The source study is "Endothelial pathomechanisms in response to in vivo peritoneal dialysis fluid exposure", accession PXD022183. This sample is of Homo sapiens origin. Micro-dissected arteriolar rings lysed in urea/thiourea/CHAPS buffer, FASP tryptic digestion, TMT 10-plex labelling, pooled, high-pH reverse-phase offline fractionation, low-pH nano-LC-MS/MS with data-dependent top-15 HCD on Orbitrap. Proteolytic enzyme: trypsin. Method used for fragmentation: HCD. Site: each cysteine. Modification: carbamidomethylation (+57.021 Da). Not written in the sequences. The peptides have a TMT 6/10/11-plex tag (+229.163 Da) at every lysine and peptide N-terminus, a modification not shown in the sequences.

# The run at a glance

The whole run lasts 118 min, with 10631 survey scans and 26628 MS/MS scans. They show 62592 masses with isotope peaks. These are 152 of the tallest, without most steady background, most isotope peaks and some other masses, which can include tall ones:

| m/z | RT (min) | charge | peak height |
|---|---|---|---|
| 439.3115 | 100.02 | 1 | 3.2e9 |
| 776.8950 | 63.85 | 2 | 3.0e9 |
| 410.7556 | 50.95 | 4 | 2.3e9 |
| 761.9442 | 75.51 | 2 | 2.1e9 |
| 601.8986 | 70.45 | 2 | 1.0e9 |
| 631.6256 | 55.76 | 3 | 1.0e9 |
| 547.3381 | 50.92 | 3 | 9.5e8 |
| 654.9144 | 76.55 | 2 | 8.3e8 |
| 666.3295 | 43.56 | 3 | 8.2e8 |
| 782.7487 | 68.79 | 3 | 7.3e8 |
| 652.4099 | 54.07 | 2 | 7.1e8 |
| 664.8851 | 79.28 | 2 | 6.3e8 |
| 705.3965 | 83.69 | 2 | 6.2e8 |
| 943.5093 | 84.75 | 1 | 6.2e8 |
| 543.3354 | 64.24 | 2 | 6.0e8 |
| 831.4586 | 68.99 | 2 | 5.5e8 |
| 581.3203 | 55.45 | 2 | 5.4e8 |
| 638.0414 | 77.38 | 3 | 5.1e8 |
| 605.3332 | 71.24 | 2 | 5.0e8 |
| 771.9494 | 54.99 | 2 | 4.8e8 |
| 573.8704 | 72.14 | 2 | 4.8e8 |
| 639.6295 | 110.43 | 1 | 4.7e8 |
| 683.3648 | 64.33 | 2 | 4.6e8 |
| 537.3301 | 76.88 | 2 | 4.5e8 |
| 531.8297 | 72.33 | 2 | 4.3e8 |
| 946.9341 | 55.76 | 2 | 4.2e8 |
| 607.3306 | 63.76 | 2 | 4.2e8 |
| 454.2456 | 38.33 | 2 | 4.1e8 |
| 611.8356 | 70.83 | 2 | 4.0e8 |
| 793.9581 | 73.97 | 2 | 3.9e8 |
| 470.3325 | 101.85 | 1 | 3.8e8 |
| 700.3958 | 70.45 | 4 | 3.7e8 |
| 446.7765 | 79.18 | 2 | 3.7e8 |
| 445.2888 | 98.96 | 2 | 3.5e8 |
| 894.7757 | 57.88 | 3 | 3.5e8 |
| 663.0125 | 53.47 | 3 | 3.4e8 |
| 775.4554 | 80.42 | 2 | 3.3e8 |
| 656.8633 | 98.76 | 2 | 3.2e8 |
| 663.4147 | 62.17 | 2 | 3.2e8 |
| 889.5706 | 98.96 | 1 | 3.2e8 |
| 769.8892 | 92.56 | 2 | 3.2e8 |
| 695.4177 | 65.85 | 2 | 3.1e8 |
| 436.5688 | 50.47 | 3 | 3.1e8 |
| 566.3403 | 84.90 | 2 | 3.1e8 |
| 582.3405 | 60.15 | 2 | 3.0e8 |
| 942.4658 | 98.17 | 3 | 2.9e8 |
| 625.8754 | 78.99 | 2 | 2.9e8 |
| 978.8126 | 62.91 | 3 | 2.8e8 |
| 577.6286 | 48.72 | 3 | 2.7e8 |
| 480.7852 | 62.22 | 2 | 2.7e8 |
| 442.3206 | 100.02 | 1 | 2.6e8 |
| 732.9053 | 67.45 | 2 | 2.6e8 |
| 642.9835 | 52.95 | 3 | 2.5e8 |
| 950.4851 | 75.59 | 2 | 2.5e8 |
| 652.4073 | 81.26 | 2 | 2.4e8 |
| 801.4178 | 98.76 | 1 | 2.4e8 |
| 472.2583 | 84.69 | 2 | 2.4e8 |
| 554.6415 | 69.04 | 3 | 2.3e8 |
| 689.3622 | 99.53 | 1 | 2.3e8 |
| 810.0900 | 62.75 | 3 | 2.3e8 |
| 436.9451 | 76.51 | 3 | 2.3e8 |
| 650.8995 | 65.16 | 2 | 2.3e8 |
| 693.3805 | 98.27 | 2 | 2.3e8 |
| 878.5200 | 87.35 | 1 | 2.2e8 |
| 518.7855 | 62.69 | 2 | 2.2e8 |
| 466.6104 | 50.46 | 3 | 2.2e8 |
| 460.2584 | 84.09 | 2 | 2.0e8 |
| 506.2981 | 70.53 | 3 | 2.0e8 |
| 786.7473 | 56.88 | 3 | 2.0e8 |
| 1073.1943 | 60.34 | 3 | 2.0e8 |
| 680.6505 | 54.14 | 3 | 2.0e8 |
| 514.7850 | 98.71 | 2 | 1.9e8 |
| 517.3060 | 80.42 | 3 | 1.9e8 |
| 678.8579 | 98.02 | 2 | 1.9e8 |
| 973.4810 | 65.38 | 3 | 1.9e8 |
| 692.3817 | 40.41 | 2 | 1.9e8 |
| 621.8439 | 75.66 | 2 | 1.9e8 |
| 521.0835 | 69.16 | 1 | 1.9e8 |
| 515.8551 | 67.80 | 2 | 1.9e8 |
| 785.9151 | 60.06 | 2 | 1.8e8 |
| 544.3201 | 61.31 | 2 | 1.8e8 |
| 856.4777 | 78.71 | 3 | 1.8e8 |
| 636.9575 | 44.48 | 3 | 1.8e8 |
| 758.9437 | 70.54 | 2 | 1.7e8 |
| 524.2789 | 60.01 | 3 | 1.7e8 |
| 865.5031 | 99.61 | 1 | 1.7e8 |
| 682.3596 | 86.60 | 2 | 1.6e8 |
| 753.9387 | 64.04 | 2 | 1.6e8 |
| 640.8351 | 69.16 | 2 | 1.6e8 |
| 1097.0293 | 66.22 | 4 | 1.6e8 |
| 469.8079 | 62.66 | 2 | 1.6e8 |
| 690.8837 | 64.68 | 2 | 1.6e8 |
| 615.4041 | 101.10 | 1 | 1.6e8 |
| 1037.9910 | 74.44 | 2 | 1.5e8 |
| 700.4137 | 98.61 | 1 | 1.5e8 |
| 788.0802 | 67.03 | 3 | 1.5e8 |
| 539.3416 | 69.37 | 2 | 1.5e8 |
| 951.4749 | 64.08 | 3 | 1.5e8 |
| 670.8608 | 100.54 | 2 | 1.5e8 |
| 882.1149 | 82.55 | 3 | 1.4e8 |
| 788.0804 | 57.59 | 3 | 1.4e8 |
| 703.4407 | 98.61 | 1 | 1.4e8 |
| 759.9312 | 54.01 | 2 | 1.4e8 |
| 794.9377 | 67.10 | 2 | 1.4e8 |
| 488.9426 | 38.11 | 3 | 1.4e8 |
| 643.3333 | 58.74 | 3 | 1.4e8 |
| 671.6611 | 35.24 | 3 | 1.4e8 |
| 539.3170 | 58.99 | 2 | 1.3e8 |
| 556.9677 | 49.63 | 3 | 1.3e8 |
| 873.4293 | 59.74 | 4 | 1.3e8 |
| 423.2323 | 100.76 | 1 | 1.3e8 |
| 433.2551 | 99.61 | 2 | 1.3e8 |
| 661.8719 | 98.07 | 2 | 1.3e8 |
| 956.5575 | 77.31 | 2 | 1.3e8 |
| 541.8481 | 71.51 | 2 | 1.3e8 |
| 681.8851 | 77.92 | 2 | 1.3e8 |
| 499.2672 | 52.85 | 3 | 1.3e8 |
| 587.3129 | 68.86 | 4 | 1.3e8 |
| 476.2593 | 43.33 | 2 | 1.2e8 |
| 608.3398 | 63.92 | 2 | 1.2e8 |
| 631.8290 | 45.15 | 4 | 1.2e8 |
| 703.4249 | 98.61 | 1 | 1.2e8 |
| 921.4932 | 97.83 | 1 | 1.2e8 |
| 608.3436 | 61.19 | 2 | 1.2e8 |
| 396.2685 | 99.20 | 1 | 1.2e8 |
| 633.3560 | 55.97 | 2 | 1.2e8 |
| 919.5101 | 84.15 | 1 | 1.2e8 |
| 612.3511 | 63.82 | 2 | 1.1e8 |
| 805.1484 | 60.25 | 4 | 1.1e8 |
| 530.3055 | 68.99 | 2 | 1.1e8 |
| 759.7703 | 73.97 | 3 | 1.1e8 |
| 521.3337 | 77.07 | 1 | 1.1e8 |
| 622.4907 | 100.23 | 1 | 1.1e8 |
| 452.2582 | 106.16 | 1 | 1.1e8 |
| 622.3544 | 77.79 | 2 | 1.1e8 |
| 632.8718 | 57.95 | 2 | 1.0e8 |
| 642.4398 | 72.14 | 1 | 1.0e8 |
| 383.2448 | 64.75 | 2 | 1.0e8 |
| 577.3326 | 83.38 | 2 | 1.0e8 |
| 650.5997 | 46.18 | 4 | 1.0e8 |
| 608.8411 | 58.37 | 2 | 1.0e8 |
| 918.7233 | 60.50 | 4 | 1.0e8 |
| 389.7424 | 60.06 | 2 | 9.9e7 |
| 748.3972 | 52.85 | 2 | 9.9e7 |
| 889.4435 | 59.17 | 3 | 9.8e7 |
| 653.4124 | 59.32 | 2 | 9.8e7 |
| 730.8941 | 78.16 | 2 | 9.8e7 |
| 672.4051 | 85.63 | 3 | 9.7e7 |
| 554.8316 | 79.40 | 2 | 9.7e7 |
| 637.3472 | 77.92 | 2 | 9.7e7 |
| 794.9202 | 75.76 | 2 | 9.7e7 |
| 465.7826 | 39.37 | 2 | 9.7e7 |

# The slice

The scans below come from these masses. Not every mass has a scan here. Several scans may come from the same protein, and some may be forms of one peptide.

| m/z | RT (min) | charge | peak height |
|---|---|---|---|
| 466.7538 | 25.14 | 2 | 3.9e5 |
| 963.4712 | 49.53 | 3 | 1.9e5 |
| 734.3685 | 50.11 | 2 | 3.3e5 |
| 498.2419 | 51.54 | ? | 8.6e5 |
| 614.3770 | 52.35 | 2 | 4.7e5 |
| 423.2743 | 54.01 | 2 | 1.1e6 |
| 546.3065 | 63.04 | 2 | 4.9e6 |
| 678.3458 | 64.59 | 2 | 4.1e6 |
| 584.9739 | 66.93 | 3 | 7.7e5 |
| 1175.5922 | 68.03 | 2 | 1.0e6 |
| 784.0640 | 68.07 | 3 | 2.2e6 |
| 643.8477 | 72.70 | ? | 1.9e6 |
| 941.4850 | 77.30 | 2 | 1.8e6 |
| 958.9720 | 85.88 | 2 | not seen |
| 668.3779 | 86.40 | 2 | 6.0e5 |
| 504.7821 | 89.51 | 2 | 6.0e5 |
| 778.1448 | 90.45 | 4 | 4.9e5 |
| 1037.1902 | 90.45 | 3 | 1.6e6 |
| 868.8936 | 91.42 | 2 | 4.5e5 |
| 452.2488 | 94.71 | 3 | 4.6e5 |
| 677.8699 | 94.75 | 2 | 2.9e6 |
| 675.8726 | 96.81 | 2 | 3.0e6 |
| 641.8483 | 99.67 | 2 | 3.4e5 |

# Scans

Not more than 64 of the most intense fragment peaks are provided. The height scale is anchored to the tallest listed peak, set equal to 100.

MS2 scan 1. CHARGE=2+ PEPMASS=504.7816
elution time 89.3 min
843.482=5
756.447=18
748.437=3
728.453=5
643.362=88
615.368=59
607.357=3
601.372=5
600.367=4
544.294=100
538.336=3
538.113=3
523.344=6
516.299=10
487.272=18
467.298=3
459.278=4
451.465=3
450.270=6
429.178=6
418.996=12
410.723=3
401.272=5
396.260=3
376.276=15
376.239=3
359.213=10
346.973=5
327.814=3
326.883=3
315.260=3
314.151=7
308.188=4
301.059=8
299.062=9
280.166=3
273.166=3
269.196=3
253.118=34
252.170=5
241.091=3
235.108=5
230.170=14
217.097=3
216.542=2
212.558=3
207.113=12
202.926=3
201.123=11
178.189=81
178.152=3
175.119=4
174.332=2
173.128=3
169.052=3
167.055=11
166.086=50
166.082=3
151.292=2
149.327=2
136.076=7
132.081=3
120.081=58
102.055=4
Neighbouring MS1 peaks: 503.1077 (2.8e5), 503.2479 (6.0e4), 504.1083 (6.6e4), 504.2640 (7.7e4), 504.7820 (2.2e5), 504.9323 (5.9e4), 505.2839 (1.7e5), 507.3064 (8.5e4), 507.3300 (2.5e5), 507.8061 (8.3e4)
Fragment assignments: 166.086 -> y(1) +F, 253.118 -> y(2) +S, 359.213 -> b(1) +E, 487.272 -> b(2) +Q, 544.294 -> b(3) +G, 643.362 -> b(4) +V, 756.447 -> b(5) +L, 843.482 -> b(6) +S, 235.108 -> y(2)-H2O, 459.278 -> a(2), 516.299 -> a(3), 615.368 -> a(4), 728.453 -> a(5), 173.128 -> internal LS-CO, 201.123 -> internal LS, 102.055 -> immonium E, 120.081 -> immonium F, 230.170 -> tag ion
ID: EQGVLSF, high, 98%

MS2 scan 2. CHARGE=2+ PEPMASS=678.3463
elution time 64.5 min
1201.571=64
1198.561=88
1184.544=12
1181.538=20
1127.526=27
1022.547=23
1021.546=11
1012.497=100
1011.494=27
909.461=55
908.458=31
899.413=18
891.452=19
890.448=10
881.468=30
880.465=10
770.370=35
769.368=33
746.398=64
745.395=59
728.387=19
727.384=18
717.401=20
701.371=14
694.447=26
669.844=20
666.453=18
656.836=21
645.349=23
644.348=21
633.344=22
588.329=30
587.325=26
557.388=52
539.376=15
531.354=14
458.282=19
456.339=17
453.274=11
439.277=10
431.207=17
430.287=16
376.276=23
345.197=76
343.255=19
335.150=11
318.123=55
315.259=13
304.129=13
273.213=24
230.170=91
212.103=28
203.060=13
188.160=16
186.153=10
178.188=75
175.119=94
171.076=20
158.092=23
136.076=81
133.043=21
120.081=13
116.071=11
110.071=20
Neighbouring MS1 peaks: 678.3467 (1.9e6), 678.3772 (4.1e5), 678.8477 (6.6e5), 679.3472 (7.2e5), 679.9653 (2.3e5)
Fragment assignments: 175.119 -> y(1) +R, 335.150 -> y(2) +C, 769.368 -> y(6), 1011.494 -> y(8) +LE, 345.197 -> b(1) +D, 458.282 -> b(2) +L, 587.325 -> b(3) +E, 644.348 -> b(4) +G, 745.395 -> b(5) +T, 908.458 -> b(6) +Y, 1021.546 -> b(7) +L, 158.092 -> y(1)-NH3, 318.123 -> y(2)-NH3, 431.207 -> y(3)-NH3, 727.384 -> b(5)-H2O, 890.448 -> b(6)-H2O, 430.287 -> a(2), 717.401 -> a(5), 880.465 -> a(6), 133.043 -> immonium C(cam), 136.076 -> immonium Y, 230.170 -> tag ion
ID: DLEGTYLCR, high, 99%

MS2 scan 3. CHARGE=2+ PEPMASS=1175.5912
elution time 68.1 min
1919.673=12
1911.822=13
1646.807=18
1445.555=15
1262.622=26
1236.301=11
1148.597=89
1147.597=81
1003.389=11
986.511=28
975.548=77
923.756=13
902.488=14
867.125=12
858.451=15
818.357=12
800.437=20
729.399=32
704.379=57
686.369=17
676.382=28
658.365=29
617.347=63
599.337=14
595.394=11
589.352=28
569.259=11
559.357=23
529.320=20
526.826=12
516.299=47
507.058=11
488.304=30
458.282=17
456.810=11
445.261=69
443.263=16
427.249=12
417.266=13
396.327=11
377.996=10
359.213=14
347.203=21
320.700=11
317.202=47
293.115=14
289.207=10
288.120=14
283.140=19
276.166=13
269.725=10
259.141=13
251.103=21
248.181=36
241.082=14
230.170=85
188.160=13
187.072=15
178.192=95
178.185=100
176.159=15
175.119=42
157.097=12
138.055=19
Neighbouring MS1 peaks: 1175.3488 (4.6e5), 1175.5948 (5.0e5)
Fragment assignments: 175.119 -> y(1) +R, 276.166 -> y(2) +T, 347.203 -> y(3) +A, 559.357 -> y(5) +VL, 975.548 -> y(9), 1147.597 -> y(11) +GD, 1262.622 -> y(12) +N[Deamidated], 317.202 -> b(1) +S, 445.261 -> b(2) +Q, 516.299 -> b(3) +A, 617.347 -> b(4) +T, 704.379 -> b(5) +S, 858.451 -> b(7) +PG, 986.511 -> b(8) +Q, 259.141 -> y(2)-NH3, 443.263 -> y(4)-NH3, 427.249 -> b(2)-H2O, 599.337 -> b(4)-H2O, 686.369 -> b(5)-H2O, 289.207 -> a(1), 417.266 -> a(2), 488.304 -> a(3), 589.352 -> a(4), 676.382 -> a(5), 283.140 -> internal PGQ, 230.170 -> tag ion, 1148.597 -> y(11) 13C
ID: SQATSPGQTN[Deamidated]GDSSLEVLATR with an M+1 precursor, fairly high, 90%

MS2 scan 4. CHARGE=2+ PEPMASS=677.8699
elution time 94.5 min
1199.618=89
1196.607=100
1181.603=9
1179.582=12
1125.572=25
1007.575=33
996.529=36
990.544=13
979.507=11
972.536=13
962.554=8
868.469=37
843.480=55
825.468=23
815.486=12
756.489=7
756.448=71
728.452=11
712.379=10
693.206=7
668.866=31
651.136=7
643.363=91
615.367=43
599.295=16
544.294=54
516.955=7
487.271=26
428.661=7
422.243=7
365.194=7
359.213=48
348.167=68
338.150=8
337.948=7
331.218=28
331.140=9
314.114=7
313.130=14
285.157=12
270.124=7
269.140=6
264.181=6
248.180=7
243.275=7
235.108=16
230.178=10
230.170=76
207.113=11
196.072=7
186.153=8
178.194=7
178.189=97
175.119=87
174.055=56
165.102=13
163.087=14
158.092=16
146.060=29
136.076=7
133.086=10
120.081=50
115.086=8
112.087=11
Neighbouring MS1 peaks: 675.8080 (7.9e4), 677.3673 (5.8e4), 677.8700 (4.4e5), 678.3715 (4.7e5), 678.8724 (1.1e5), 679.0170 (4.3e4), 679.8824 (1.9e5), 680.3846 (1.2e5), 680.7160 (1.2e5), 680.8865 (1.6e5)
Relative to scan 1, this peptide measures about 346.18 Da heavier. The peaks in common include scan 1's b(1), b(2), b(3), b(4), b(5) and b(6). Shifted by that mass: scan 1's y(2) to 599.295 (y(4) here).
Fragment assignments: 175.119 -> y(1) +R, 365.194 -> y(2) +W[Trp->Kynurenin], 599.295 -> y(4) +SF, 712.379 -> y(5) +L, 868.469 -> y(7) +GV, 996.529 -> y(8) +Q, 359.213 -> b(1) +E, 487.271 -> b(2) +Q, 544.294 -> b(3) +G, 643.363 -> b(4) +V, 756.448 -> b(5) +L, 843.480 -> b(6) +S, 990.544 -> b(7) +F, 158.092 -> y(1)-NH3, 348.167 -> y(2)-NH3, 979.507 -> y(8)-NH3, 825.468 -> b(6)-H2O, 972.536 -> b(7)-H2O, 331.218 -> a(1), 615.367 -> a(4), 728.452 -> a(5), 815.486 -> a(6), 962.554 -> a(7), 668.866 -> prec-H2O²⁺, 207.113 -> internal SF-CO, 235.108 -> internal SF, 285.157 -> internal QGV, 338.150 -> internal FW[Trp->Kynurenin], 112.087 -> immonium R-NH3, 120.081 -> immonium F, 230.170 -> tag ion
ID: EQGVLSFW[Trp->Kynurenin]R, fairly high, 90%

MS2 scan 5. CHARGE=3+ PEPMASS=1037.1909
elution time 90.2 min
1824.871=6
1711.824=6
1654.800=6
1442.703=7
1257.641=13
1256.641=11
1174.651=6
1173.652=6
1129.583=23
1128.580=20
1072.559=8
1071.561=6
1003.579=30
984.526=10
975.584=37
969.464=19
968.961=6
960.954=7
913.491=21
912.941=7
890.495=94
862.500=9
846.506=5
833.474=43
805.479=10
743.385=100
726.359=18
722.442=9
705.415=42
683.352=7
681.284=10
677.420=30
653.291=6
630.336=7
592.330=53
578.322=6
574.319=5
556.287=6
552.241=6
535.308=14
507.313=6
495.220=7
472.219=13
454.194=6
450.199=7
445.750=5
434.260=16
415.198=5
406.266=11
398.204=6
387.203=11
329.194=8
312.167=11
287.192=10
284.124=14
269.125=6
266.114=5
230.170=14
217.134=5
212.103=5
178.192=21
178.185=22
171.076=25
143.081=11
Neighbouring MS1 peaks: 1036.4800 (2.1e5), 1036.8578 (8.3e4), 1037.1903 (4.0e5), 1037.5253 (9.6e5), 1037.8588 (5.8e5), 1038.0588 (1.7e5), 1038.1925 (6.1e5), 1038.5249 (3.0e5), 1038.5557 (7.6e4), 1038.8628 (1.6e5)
Fragment assignments: 329.194 -> y(3) +GPR, 630.336 -> y(6) +GPF, 743.385 -> y(7) +P[Oxidation], 913.491 -> y(9) +GI, 984.526 -> y(10) +A, 1071.561 -> y(11) +S, 1128.580 -> y(12) +G, 1256.641 -> y(13) +Q, 1442.703 -> y(15) +GE, 968.961 -> y(20)²⁺, 287.192 -> b(1) +G, 434.260 -> b(2) +F, 535.308 -> b(3) +T, 592.330 -> b(4) +G, 705.415 -> b(5) +L, 833.474 -> b(6) +Q, 890.495 -> b(7) +G, 1003.579 -> b(8) +L, 1173.652 -> b(10) +P[Oxidation]G, 312.167 -> y(3)-NH3, 556.287 -> y(5)-NH3, 726.359 -> y(7)-NH3, 574.319 -> b(4)-H2O, 406.266 -> a(2), 507.313 -> a(3), 677.420 -> a(5), 805.479 -> a(6), 862.500 -> a(7), 975.584 -> a(8), 143.081 -> internal P[Oxidation]G-CO, 171.076 -> internal P[Oxidation]G, 212.103 -> internal PN, 269.125 -> internal GPN, 284.124 -> internal P[Oxidation]GP[Oxidation], 415.198 -> internal P[Oxidation]GPF, 454.194 -> internal P[Oxidation]GP[Oxidation]P[Oxidation]G, 472.219 -> internal P[Oxidation]GPFG, 495.220 -> internal P[Oxidation]P[Oxidation]GPN, 552.241 -> internal P[Oxidation]P[Oxidation]GPNG, 230.170 -> tag ion, 1072.559 -> y(11) 13C, 1129.583 -> y(12) 13C, 1174.651 -> b(10) 13C, 1257.641 -> y(13) 13C
ID: GFTGLQGLP[Oxidation]GP[Oxidation]P[Oxidation]GPNGEQGSAGIP[Oxidation]GPFGPR, very low, 35%; GFTGLQGLP[Oxidation]GPP[Oxidation]GP[Oxidation]NGEQGSAGIP[Oxidation]GPFGPR, very low, 35%

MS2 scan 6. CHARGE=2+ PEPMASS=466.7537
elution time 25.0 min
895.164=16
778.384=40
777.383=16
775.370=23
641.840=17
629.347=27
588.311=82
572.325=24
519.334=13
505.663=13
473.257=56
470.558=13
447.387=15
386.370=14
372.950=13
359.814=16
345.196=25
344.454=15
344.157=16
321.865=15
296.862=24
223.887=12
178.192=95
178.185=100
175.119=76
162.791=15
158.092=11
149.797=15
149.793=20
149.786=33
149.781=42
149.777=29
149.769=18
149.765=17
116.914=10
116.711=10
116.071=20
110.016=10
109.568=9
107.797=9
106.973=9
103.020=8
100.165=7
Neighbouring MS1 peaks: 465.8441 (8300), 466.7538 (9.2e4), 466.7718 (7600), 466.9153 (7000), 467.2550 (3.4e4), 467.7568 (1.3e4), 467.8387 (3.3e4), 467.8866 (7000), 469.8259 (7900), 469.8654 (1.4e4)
Fragment assignments: 175.119 -> y(1) +R, 588.311 -> y(6), 345.196 -> b(1) +D, 473.257 -> b(3) +GA, 572.325 -> b(4) +V, 629.347 -> b(5) +G, 158.092 -> y(1)-NH3, 344.157 -> y(3)-NH3
ID: DGAVGER, medium, 70%

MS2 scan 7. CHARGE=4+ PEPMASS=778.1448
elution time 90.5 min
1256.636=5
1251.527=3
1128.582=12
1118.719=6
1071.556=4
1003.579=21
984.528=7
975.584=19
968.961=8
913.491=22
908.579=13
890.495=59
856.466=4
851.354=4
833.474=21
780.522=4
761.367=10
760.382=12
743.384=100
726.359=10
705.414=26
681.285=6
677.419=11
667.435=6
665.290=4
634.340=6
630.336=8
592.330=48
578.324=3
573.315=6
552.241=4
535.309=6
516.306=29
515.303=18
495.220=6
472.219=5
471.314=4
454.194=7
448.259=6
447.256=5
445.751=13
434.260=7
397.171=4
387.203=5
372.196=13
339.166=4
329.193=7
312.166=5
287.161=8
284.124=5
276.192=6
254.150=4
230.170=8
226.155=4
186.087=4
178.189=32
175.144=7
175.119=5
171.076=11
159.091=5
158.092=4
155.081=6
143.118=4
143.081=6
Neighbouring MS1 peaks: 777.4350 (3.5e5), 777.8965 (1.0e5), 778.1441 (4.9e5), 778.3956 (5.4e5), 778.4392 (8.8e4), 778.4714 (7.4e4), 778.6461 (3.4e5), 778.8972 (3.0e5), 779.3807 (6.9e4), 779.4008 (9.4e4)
Fragment assignments: 175.119 -> y(1) +R, 329.193 -> y(3) +GP, 573.315 -> y(5) +PF, 287.161 -> y(5)²⁺, 630.336 -> y(6) +G, 743.384 -> y(7) +P[Oxidation], 372.196 -> y(7)²⁺, 856.466 -> y(8) +I, 913.491 -> y(9) +G, 984.528 -> y(10) +A, 1071.556 -> y(11) +S, 1128.582 -> y(12) +G, 1256.636 -> y(13) +Q, 968.961 -> y(20)²⁺, 434.260 -> b(2) +GF, 535.309 -> b(3) +T, 592.330 -> b(4) +G, 705.414 -> b(5) +L, 833.474 -> b(6) +Q, 890.495 -> b(7) +G, 1003.579 -> b(8) +L, 158.092 -> y(1)-NH3, 312.166 -> y(3)-NH3, 726.359 -> y(7)-NH3, 677.419 -> a(5), 975.584 -> a(8), 143.081 -> internal P[Oxidation]G-CO, 155.081 -> internal GP, 171.076 -> internal P[Oxidation]G, 186.087 -> internal QG, 284.124 -> internal P[Oxidation]GP[Oxidation], 397.171 -> internal P[Oxidation]GP[Oxidation]P[Oxidation], 454.194 -> internal P[Oxidation]GP[Oxidation]P[Oxidation]G, 472.219 -> internal P[Oxidation]GPFG, 495.220 -> internal P[Oxidation]P[Oxidation]GPN, 552.241 -> internal P[Oxidation]P[Oxidation]GPNG, 230.170 -> tag ion
ID: GFTGLQGLP[Oxidation]GP[Oxidation]P[Oxidation]GPNGEQGSAGIP[Oxidation]GPFGPR, very low, 35%; GFTGLQGLP[Oxidation]GPP[Oxidation]GP[Oxidation]NGEQGSAGIP[Oxidation]GPFGPR, very low, 35%

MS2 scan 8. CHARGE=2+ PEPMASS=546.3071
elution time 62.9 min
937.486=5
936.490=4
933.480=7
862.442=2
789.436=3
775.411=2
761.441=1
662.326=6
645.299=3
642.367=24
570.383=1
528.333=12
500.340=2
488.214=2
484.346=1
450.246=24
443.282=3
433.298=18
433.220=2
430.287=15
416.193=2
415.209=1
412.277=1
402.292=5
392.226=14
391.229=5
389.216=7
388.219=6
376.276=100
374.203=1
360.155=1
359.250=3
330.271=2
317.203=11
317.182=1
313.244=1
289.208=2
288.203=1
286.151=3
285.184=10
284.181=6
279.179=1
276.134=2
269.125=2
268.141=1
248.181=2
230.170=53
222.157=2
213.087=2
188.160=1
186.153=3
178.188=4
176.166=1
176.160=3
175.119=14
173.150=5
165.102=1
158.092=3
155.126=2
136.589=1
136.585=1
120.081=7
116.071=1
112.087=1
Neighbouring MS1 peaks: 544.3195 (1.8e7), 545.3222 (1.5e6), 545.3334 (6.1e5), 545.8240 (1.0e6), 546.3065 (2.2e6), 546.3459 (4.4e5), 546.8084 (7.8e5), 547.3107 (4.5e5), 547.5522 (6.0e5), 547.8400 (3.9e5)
Fragment assignments: 175.119 -> y(1) +R, 450.246 -> y(3) +FQ, 662.326 -> y(5) +PD, 775.411 -> y(6) +I, 317.203 -> b(1) +S, 430.287 -> b(2) +I, 642.367 -> b(4) +PD, 789.436 -> b(5) +F, 158.092 -> y(1)-NH3, 286.151 -> y(2)-NH3, 433.220 -> y(3)-NH3, 645.299 -> y(5)-NH3, 412.277 -> b(2)-H2O, 289.208 -> a(1), 402.292 -> a(2), 761.441 -> a(5), 360.155 -> internal PDF, 488.214 -> internal PDFQ, 112.087 -> immonium R-NH3, 120.081 -> immonium F, 230.170 -> tag ion
ID: SIPDFQR, high, 98%

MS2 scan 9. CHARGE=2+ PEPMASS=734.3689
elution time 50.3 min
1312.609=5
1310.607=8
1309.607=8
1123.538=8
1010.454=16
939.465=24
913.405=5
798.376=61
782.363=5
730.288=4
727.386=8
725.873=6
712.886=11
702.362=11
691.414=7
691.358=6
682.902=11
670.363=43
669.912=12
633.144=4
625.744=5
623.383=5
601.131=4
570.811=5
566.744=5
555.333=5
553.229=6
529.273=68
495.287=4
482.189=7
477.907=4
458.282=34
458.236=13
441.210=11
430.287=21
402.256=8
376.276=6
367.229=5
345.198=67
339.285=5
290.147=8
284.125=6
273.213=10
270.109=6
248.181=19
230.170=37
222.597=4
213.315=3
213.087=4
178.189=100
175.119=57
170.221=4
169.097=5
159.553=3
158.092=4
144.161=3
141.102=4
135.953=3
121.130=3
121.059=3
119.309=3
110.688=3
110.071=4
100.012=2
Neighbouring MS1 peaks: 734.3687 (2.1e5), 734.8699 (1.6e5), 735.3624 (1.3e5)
Fragment assignments: 175.119 -> y(1) +R, 290.147 -> y(2) +D, 458.236 -> y(4) +PA, 529.273 -> y(5) +A, 798.376 -> y(8) +GPD, 913.405 -> y(9) +D, 1010.454 -> y(10) +P, 1123.538 -> y(11) +L, 345.198 -> b(1) +D, 458.282 -> b(2) +L, 555.333 -> b(3) +P, 670.363 -> b(4) +D, 727.386 -> b(5) +G, 939.465 -> b(7) +PD, 158.092 -> y(1)-NH3, 441.210 -> y(4)-NH3, 430.287 -> a(2), 141.102 -> internal AP-CO, 169.097 -> internal AP, 213.087 -> internal PD, 270.109 -> internal PDG, 284.125 -> internal PDA, 482.189 -> internal PDGPD, 553.229 -> internal PDGPDA, 230.170 -> tag ion
ID: DLPDGPDAPADR, high, 99%

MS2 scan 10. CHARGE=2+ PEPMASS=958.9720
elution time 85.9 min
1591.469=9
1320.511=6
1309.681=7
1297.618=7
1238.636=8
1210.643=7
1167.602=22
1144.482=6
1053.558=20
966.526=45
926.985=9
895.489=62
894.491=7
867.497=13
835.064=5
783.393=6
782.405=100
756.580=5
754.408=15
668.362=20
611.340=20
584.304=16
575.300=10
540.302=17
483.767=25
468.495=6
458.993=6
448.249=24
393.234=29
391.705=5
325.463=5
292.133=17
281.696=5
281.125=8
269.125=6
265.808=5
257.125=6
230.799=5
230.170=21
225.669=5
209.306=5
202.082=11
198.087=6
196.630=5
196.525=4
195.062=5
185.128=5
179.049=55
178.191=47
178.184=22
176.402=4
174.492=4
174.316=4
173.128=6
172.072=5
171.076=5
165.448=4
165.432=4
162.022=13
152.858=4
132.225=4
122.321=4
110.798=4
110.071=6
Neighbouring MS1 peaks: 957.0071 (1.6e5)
Fragment assignments: 179.049 -> y(1) +C, 292.133 -> y(2) +L, 393.234 -> b(1) +Y, 540.302 -> b(2) +F, 611.340 -> b(3) +A, 668.362 -> b(4) +G, 782.405 -> b(5) +N, 895.489 -> b(6) +L, 966.526 -> b(7) +A, 1053.558 -> b(8) +S, 1167.602 -> b(10) +GG, 1238.636 -> b(11) +A, 1309.681 -> b(12) +A, 754.408 -> a(5), 867.497 -> a(6), 1210.643 -> a(11), 172.072 -> internal GN, 185.128 -> internal LA, 202.082 -> internal SGG, 257.125 -> internal GGAA, 230.170 -> tag ion
ID: YFAGNLASGGAAGATSLC, high, 99%

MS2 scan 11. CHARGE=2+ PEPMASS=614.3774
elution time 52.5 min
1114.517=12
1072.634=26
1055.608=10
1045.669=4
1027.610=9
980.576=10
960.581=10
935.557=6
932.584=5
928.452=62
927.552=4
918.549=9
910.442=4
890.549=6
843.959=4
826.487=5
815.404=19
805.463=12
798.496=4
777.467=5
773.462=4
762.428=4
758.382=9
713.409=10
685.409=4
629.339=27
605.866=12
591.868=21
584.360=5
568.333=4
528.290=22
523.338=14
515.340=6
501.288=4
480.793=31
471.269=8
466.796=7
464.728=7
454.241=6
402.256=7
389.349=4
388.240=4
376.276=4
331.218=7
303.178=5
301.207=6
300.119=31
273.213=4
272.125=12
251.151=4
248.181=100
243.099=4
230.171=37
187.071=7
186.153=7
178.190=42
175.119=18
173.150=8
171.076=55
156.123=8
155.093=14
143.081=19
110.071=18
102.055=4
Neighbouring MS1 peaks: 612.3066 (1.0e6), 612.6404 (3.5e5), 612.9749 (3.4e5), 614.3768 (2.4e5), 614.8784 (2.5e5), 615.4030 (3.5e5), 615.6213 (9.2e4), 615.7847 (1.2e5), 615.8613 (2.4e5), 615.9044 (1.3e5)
Fragment assignments: -
ID: no reliable match

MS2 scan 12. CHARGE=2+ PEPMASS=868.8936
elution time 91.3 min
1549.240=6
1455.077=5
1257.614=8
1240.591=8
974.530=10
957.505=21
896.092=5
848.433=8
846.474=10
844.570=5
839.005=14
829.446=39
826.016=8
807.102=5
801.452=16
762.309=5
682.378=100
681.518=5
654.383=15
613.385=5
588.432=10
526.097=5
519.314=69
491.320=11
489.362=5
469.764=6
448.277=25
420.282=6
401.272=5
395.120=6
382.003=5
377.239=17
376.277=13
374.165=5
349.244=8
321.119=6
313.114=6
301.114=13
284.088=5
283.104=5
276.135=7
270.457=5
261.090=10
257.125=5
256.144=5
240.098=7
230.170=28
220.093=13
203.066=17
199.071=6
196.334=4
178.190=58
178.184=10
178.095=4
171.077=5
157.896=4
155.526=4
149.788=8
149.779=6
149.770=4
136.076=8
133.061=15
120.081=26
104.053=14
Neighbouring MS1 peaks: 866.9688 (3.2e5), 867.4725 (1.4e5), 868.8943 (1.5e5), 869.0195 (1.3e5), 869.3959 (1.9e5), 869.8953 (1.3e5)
Fragment assignments: 133.061 -> y(1) +N, 220.093 -> y(2) +S, 377.239 -> b(1) +F, 448.277 -> b(2) +A, 519.314 -> b(3) +A, 682.378 -> b(4) +Y, 829.446 -> b(5) +F, 957.505 -> b(6) +Q, 1257.614 -> b(9) +QGD, 203.066 -> y(2)-NH3, 1240.591 -> b(9)-NH3, 349.244 -> a(1), 420.282 -> a(2), 491.320 -> a(3), 654.383 -> a(4), 801.452 -> a(5), 257.125 -> internal QQ, 261.090 -> internal ME, 276.135 -> internal FQ, 301.114 -> internal QGD, 104.053 -> immonium M, 120.081 -> immonium F, 136.076 -> immonium Y, 230.170 -> tag ion
ID: FAAYFQQGDMESN, high, 99%

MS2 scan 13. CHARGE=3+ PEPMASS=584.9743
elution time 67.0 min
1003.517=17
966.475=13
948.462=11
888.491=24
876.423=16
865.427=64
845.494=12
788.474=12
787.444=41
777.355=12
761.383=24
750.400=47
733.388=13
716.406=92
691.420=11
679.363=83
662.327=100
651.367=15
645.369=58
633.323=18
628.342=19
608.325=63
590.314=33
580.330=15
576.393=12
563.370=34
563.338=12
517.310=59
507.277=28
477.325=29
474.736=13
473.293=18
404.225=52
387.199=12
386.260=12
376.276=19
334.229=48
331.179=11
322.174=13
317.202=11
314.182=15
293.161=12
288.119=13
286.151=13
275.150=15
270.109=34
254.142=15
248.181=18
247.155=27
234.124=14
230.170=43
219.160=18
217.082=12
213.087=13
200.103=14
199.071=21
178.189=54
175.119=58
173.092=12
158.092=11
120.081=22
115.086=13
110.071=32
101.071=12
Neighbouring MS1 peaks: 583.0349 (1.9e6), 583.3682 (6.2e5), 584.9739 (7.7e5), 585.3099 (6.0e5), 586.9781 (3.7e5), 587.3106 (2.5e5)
Fragment assignments: 175.119 -> y(1) +R, 404.225 -> y(3) +TQ, 517.310 -> y(4) +I, 645.369 -> y(5) +Q, 716.406 -> y(6) +A, 787.444 -> y(7) +A, 888.491 -> y(8) +T, 1003.517 -> y(9) +D, 317.202 -> b(1) +S, 507.277 -> b(2) +W[Trp->Kynurenin], 608.325 -> b(3) +T, 679.363 -> b(4) +A, 750.400 -> b(5) +A, 865.427 -> b(6) +D, 966.475 -> b(7) +T, 158.092 -> y(1)-NH3, 286.151 -> y(2)-NH3, 387.199 -> y(3)-NH3, 628.342 -> y(5)-NH3, 314.182 -> y(5)-H2O²⁺, 590.314 -> b(3)-H2O, 948.462 -> b(7)-H2O, 580.330 -> a(3), 651.367 -> a(4), 173.092 -> internal TA, 199.071 -> internal DT-H2O, 200.103 -> internal AQ, 217.082 -> internal DT, 270.109 -> internal ADT-H2O, 288.119 -> internal ADT, 101.071 -> immonium Q, 230.170 -> tag ion
ID: SW[Trp->Kynurenin]TAADTAAQITQR, fairly high, 90%

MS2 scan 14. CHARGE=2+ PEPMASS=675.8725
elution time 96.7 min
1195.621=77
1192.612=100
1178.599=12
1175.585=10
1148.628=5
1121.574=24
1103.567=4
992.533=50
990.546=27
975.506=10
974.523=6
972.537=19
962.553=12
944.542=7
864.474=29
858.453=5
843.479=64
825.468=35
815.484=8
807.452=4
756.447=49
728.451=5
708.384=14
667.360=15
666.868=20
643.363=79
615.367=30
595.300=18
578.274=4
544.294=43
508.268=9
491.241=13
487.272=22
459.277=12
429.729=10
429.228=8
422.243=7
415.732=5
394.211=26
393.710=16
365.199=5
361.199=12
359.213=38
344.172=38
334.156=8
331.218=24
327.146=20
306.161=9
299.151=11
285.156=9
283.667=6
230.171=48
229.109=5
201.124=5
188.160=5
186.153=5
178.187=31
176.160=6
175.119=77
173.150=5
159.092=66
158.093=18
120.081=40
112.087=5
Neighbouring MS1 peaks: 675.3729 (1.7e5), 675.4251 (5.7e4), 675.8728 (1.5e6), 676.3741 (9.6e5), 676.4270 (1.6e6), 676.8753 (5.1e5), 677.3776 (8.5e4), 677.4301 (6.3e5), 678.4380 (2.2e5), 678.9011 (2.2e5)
Against scan 4, the neutral mass is about 3.99 Da lighter. The peaks in common include scan 4's b(1), b(2), b(3), b(4), b(5), b(6), b(7) and y(1). Moved by the same mass: that scan's y(2) to 361.199, y(4) to 595.300, y(5) to 708.384, y(7) to 864.474, y(8) to 992.533.
Fragment assignments: 175.119 -> y(1) +R, 361.199 -> y(2) +W, 508.268 -> y(3) +F, 595.300 -> y(4) +S, 708.384 -> y(5) +L, 807.452 -> y(6) +V, 864.474 -> y(7) +G, 992.533 -> y(8) +Q, 359.213 -> b(1) +E, 487.272 -> b(2) +Q, 544.294 -> b(3) +G, 643.363 -> b(4) +V, 756.447 -> b(5) +L, 843.479 -> b(6) +S, 990.546 -> b(7) +F, 158.093 -> y(1)-NH3, 344.172 -> y(2)-NH3, 491.241 -> y(3)-NH3, 578.274 -> y(4)-NH3, 974.523 -> y(8)-H2O, 975.506 -> y(8)-NH3, 825.468 -> b(6)-H2O, 972.537 -> b(7)-H2O, 331.218 -> a(1), 459.277 -> a(2), 615.367 -> a(4), 728.451 -> a(5), 815.484 -> a(6), 962.553 -> a(7), 666.868 -> prec-H2O²⁺, 667.360 -> prec-NH3²⁺, 201.124 -> internal LS, 285.156 -> internal QGV, 306.161 -> internal FW-CO, 334.156 -> internal FW, 112.087 -> immonium R-NH3, 120.081 -> immonium F, 159.092 -> immonium W, 230.171 -> tag ion
ID: EQGVLSFWR, high, 99%

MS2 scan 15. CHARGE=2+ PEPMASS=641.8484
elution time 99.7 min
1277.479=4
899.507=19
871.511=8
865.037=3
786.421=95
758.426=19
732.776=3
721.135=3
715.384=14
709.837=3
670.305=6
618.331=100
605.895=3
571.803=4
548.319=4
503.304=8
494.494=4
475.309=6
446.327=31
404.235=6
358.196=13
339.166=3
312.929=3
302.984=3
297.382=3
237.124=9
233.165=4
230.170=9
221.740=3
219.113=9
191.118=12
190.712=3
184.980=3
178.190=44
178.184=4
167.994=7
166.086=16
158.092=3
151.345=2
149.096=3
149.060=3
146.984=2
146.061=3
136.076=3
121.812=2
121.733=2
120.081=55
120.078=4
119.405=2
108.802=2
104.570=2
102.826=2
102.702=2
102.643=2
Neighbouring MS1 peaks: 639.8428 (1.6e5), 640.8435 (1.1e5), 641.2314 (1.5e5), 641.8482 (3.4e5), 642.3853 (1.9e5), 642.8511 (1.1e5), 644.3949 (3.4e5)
Fragment assignments: 166.086 -> y(1) +F, 237.124 -> y(2) +A, 404.235 -> b(2) +SS, 503.304 -> b(3) +V, 618.331 -> b(4) +D, 715.384 -> b(5) +P, 786.421 -> b(6) +A, 899.507 -> b(7) +I, 219.113 -> y(2)-H2O, 475.309 -> a(3), 758.426 -> a(6), 871.511 -> a(7), 120.081 -> immonium F, 230.170 -> tag ion
ID: SSVDPAIFAF, high, 99%

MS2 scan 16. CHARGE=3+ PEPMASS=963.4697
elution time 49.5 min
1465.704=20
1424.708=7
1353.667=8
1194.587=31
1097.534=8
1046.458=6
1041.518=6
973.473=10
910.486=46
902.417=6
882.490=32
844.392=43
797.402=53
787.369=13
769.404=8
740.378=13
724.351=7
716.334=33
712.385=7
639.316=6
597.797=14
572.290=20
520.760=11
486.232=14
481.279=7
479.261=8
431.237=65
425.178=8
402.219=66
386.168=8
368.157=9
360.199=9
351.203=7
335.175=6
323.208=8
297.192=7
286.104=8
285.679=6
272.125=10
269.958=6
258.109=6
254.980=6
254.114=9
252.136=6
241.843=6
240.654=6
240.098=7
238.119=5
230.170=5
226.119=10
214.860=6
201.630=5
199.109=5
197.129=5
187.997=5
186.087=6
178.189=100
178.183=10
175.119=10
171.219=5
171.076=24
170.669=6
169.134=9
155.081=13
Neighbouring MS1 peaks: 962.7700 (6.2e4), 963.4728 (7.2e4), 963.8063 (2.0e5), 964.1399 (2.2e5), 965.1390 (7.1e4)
Fragment assignments: 175.119 -> y(1) +R, 360.199 -> y(3) +GQ, 431.237 -> y(4) +A, 716.334 -> y(7) +P[Oxidation]GD, 787.369 -> y(8) +A, 844.392 -> y(9) +G, 520.760 -> y(11)²⁺ +PV, 1097.534 -> y(12) +G, 1194.587 -> y(13) +P, 597.797 -> y(13)²⁺, 1465.704 -> y(16) +P[Oxidation]GT, 402.219 -> b(2) +GD, 572.290 -> b(4) +P[Oxidation]G, 740.378 -> b(6) +PA, 797.402 -> b(7) +G, 910.486 -> b(8) +L, 639.316 -> y(14)-H2O²⁺, 724.351 -> y(16)-H2O²⁺, 712.385 -> a(6), 769.404 -> a(7), 882.490 -> a(8), 155.081 -> internal GP, 169.134 -> internal PV-CO, 171.076 -> internal P[Oxidation]G, 186.087 -> internal QG, 197.129 -> internal PV, 199.109 -> internal TP, 226.119 -> internal GPA, 240.098 -> internal P[Oxidation]GS-H2O, 252.136 -> internal PGP, 254.114 -> internal P[Oxidation]GT-H2O, 258.109 -> internal P[Oxidation]GS, 272.125 -> internal P[Oxidation]GT, 286.104 -> internal DP[Oxidation]G, 351.203 -> internal PGPV, 386.168 -> internal P[Oxidation]GSQ, 479.261 -> internal PGPVGA, 230.170 -> tag ion
ID: GDP[Oxidation]GPAGLP[Oxidation]GSQGAP[Oxidation]GTPGPVGAP[Oxidation]GDAGQR, medium, 75%

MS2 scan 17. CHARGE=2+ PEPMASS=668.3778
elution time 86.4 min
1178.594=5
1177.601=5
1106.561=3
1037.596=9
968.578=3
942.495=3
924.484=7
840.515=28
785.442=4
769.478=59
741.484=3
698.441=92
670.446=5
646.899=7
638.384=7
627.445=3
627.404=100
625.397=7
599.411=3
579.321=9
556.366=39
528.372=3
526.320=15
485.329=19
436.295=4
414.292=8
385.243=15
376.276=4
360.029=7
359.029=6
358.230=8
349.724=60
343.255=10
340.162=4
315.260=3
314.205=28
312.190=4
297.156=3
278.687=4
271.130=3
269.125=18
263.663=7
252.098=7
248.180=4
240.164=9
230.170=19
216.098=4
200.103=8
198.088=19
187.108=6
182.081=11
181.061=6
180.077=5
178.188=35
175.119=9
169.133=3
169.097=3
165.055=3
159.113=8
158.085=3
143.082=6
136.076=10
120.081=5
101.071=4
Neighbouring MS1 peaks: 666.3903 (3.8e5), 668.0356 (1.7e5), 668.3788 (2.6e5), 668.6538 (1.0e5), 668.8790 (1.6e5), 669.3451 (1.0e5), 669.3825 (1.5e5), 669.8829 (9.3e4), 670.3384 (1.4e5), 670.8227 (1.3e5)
Fragment assignments: 182.081 -> y(1) +Y, 343.255 -> b(1) +L, 414.292 -> b(2) +A, 485.329 -> b(3) +A, 556.366 -> b(4) +A, 627.404 -> b(5) +A, 698.441 -> b(6) +A, 769.478 -> b(7) +A, 840.515 -> b(8) +A, 968.578 -> b(9) +Q, 1037.596 -> b(10)-H2O, 315.260 -> a(1), 528.372 -> a(4), 599.411 -> a(5), 670.446 -> a(6), 741.484 -> a(7), 143.082 -> internal AA, 159.113 -> internal SV-CO, 169.097 -> internal SV-H2O, 187.108 -> internal SV, 198.088 -> internal QS-H2O, 200.103 -> internal AQ, 216.098 -> internal QS, 101.071 -> immonium Q, 136.076 -> immonium Y, 230.170 -> tag ion
ID: LAAAAAAAQSVY, high, 99%

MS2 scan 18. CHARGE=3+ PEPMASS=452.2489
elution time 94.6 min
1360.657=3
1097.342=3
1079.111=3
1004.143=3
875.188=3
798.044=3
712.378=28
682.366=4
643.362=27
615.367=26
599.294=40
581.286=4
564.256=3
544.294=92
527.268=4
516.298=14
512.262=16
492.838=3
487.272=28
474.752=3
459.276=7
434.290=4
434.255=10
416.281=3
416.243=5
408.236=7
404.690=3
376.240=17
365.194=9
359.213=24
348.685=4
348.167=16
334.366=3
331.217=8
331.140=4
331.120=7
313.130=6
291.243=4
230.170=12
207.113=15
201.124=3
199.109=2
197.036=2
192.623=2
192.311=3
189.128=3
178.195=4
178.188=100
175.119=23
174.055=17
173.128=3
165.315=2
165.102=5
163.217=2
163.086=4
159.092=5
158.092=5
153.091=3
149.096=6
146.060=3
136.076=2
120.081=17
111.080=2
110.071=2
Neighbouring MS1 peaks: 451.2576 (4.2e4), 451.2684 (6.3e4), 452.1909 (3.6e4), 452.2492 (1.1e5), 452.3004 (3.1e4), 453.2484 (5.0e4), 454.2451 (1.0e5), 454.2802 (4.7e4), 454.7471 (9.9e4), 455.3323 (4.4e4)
The same neutral mass as scan 4, in a different charge state and at about the same time. Recurring here: scan 4's b(1), b(2), b(3), b(4), y(1), y(2), y(4) and y(5).
Fragment assignments: 175.119 -> y(1) +R, 365.194 -> y(2) +W[Trp->Kynurenin], 512.262 -> y(3) +F, 599.294 -> y(4) +S, 712.378 -> y(5) +L, 359.213 -> b(1) +E, 487.272 -> b(2) +Q, 544.294 -> b(3) +G, 643.362 -> b(4) +V, 158.092 -> y(1)-NH3, 348.167 -> y(2)-NH3, 581.286 -> y(4)-H2O, 527.268 -> b(3)-NH3, 331.217 -> a(1), 459.276 -> a(2), 516.298 -> a(3), 615.367 -> a(4), 173.128 -> internal LS-CO, 201.124 -> internal LS, 120.081 -> immonium F, 159.092 -> immonium W, 230.170 -> tag ion
ID: EQGVLSFW[Trp->Kynurenin]R, fairly high, 90%

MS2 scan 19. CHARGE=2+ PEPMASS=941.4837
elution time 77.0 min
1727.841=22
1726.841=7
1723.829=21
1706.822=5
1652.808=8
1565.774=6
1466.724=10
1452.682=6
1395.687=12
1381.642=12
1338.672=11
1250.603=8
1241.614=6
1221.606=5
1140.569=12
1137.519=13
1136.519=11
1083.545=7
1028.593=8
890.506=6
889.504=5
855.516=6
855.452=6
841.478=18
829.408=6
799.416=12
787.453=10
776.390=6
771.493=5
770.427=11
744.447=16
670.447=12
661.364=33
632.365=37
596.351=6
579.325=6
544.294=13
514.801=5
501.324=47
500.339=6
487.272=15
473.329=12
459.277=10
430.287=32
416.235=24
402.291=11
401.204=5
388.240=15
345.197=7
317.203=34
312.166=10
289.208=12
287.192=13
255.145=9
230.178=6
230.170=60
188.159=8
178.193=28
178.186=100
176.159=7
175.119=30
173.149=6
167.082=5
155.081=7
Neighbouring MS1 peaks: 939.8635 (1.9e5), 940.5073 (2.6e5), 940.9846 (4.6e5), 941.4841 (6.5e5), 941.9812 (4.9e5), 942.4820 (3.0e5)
Fragment assignments: 175.119 -> y(1) +R, 596.351 -> y(6), 855.452 -> y(9) +GAM, 1083.545 -> y(11) +PM, 1140.569 -> y(12) +G, 1241.614 -> y(13) +T, 1338.672 -> y(14) +P, 1395.687 -> y(15) +G, 1466.724 -> y(16) +A, 287.192 -> b(1) +G, 416.235 -> b(2) +E, 487.272 -> b(3) +A, 544.294 -> b(4) +G, 799.416 -> b(7) +PTG, 255.145 -> y(2)-NH3, 312.166 -> y(3)-NH3, 579.325 -> y(6)-NH3, 388.240 -> a(2), 459.277 -> a(3), 230.170 -> tag ion
ID: GEAGPTGPMGAMGPLGPR, high, 99%
Probably co-isolated: SLAMLGSSEDNTALSR/2 at m/z 940.98, with 430.287 -> b(2), 501.324 -> b(3), 632.365 -> b(4), 661.364 -> y(6), 776.390 -> y(7), 889.504 -> b(7), 1136.519 -> y(11)

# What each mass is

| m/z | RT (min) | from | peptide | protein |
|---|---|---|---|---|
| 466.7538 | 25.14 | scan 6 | DGAVGER (uncertain) | COL5A2, if the peptide is right |
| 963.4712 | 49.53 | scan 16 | GDP[Oxidation]GPAGLP[Oxidation]GSQGAP[Oxidation]GTPGPVGAP[Oxidation]GDAGQR (uncertain) | COL5A2, if the peptide is right |
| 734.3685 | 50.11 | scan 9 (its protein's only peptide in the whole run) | DLPDGPDAPADR | SNAP29 (rests on one peptide) |
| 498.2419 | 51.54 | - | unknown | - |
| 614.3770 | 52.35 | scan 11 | unknown | - |
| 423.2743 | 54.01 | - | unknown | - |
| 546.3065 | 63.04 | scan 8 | SIPDFQR | USP5 |
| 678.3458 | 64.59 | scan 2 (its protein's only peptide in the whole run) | DLEGTYLCR | ICAM1 (rests on one peptide) |
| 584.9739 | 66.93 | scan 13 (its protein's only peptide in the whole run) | SW[Trp->Kynurenin]TAADTAAQITQR | HLA-B (or a close relative) (rests on one peptide) |
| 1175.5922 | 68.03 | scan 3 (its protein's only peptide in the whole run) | SQATSPGQTN[Deamidated]GDSSLEVLATR with an M+1 precursor | PDLIM2 (rests on one peptide) |
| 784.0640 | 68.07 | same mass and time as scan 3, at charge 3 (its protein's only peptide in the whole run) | SQATSPGQTN[Deamidated]GDSSLEVLATR with an M+1 precursor | PDLIM2 (rests on one peptide) |
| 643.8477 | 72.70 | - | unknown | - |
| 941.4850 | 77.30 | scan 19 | GEAGPTGPMGAMGPLGPR | COL5A2 |
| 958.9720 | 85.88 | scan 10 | YFAGNLASGGAAGATSLC | SLC25A6 (or a close relative) |
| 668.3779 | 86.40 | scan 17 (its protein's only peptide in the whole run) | LAAAAAAAQSVY | GPX1 (rests on one peptide) |
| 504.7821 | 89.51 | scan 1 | EQGVLSF | SLC25A6 (or a close relative) |
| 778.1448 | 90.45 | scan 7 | GFTGLQGLP[Oxidation]GP[Oxidation]P[Oxidation]GPNGEQGSAGIP[Oxidation]GPFGPR (only a guess) | COL5A2, if the peptide is right |
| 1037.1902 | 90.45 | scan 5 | GFTGLQGLP[Oxidation]GP[Oxidation]P[Oxidation]GPNGEQGSAGIP[Oxidation]GPFGPR (only a guess) | COL5A2, if the peptide is right |
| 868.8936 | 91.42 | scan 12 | FAAYFQQGDMESN | GPI |
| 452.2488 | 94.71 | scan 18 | EQGVLSFW[Trp->Kynurenin]R | SLC25A6 (or a close relative) |
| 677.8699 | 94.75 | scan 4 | EQGVLSFW[Trp->Kynurenin]R | SLC25A6 (or a close relative) |
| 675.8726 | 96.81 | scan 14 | EQGVLSFWR | SLC25A6 (or a close relative) |
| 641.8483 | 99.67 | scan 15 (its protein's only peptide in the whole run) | SSVDPAIFAF | VWA5A (rests on one peptide) |

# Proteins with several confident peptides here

- Scans 1, 4, 10, 14 and 18: 3 peptides of ADP/ATP translocase 3 (SLC25A6, P12236). These scans cover residues 64-72 and 112-129 of its 298 residues. Each could also come from a close relative.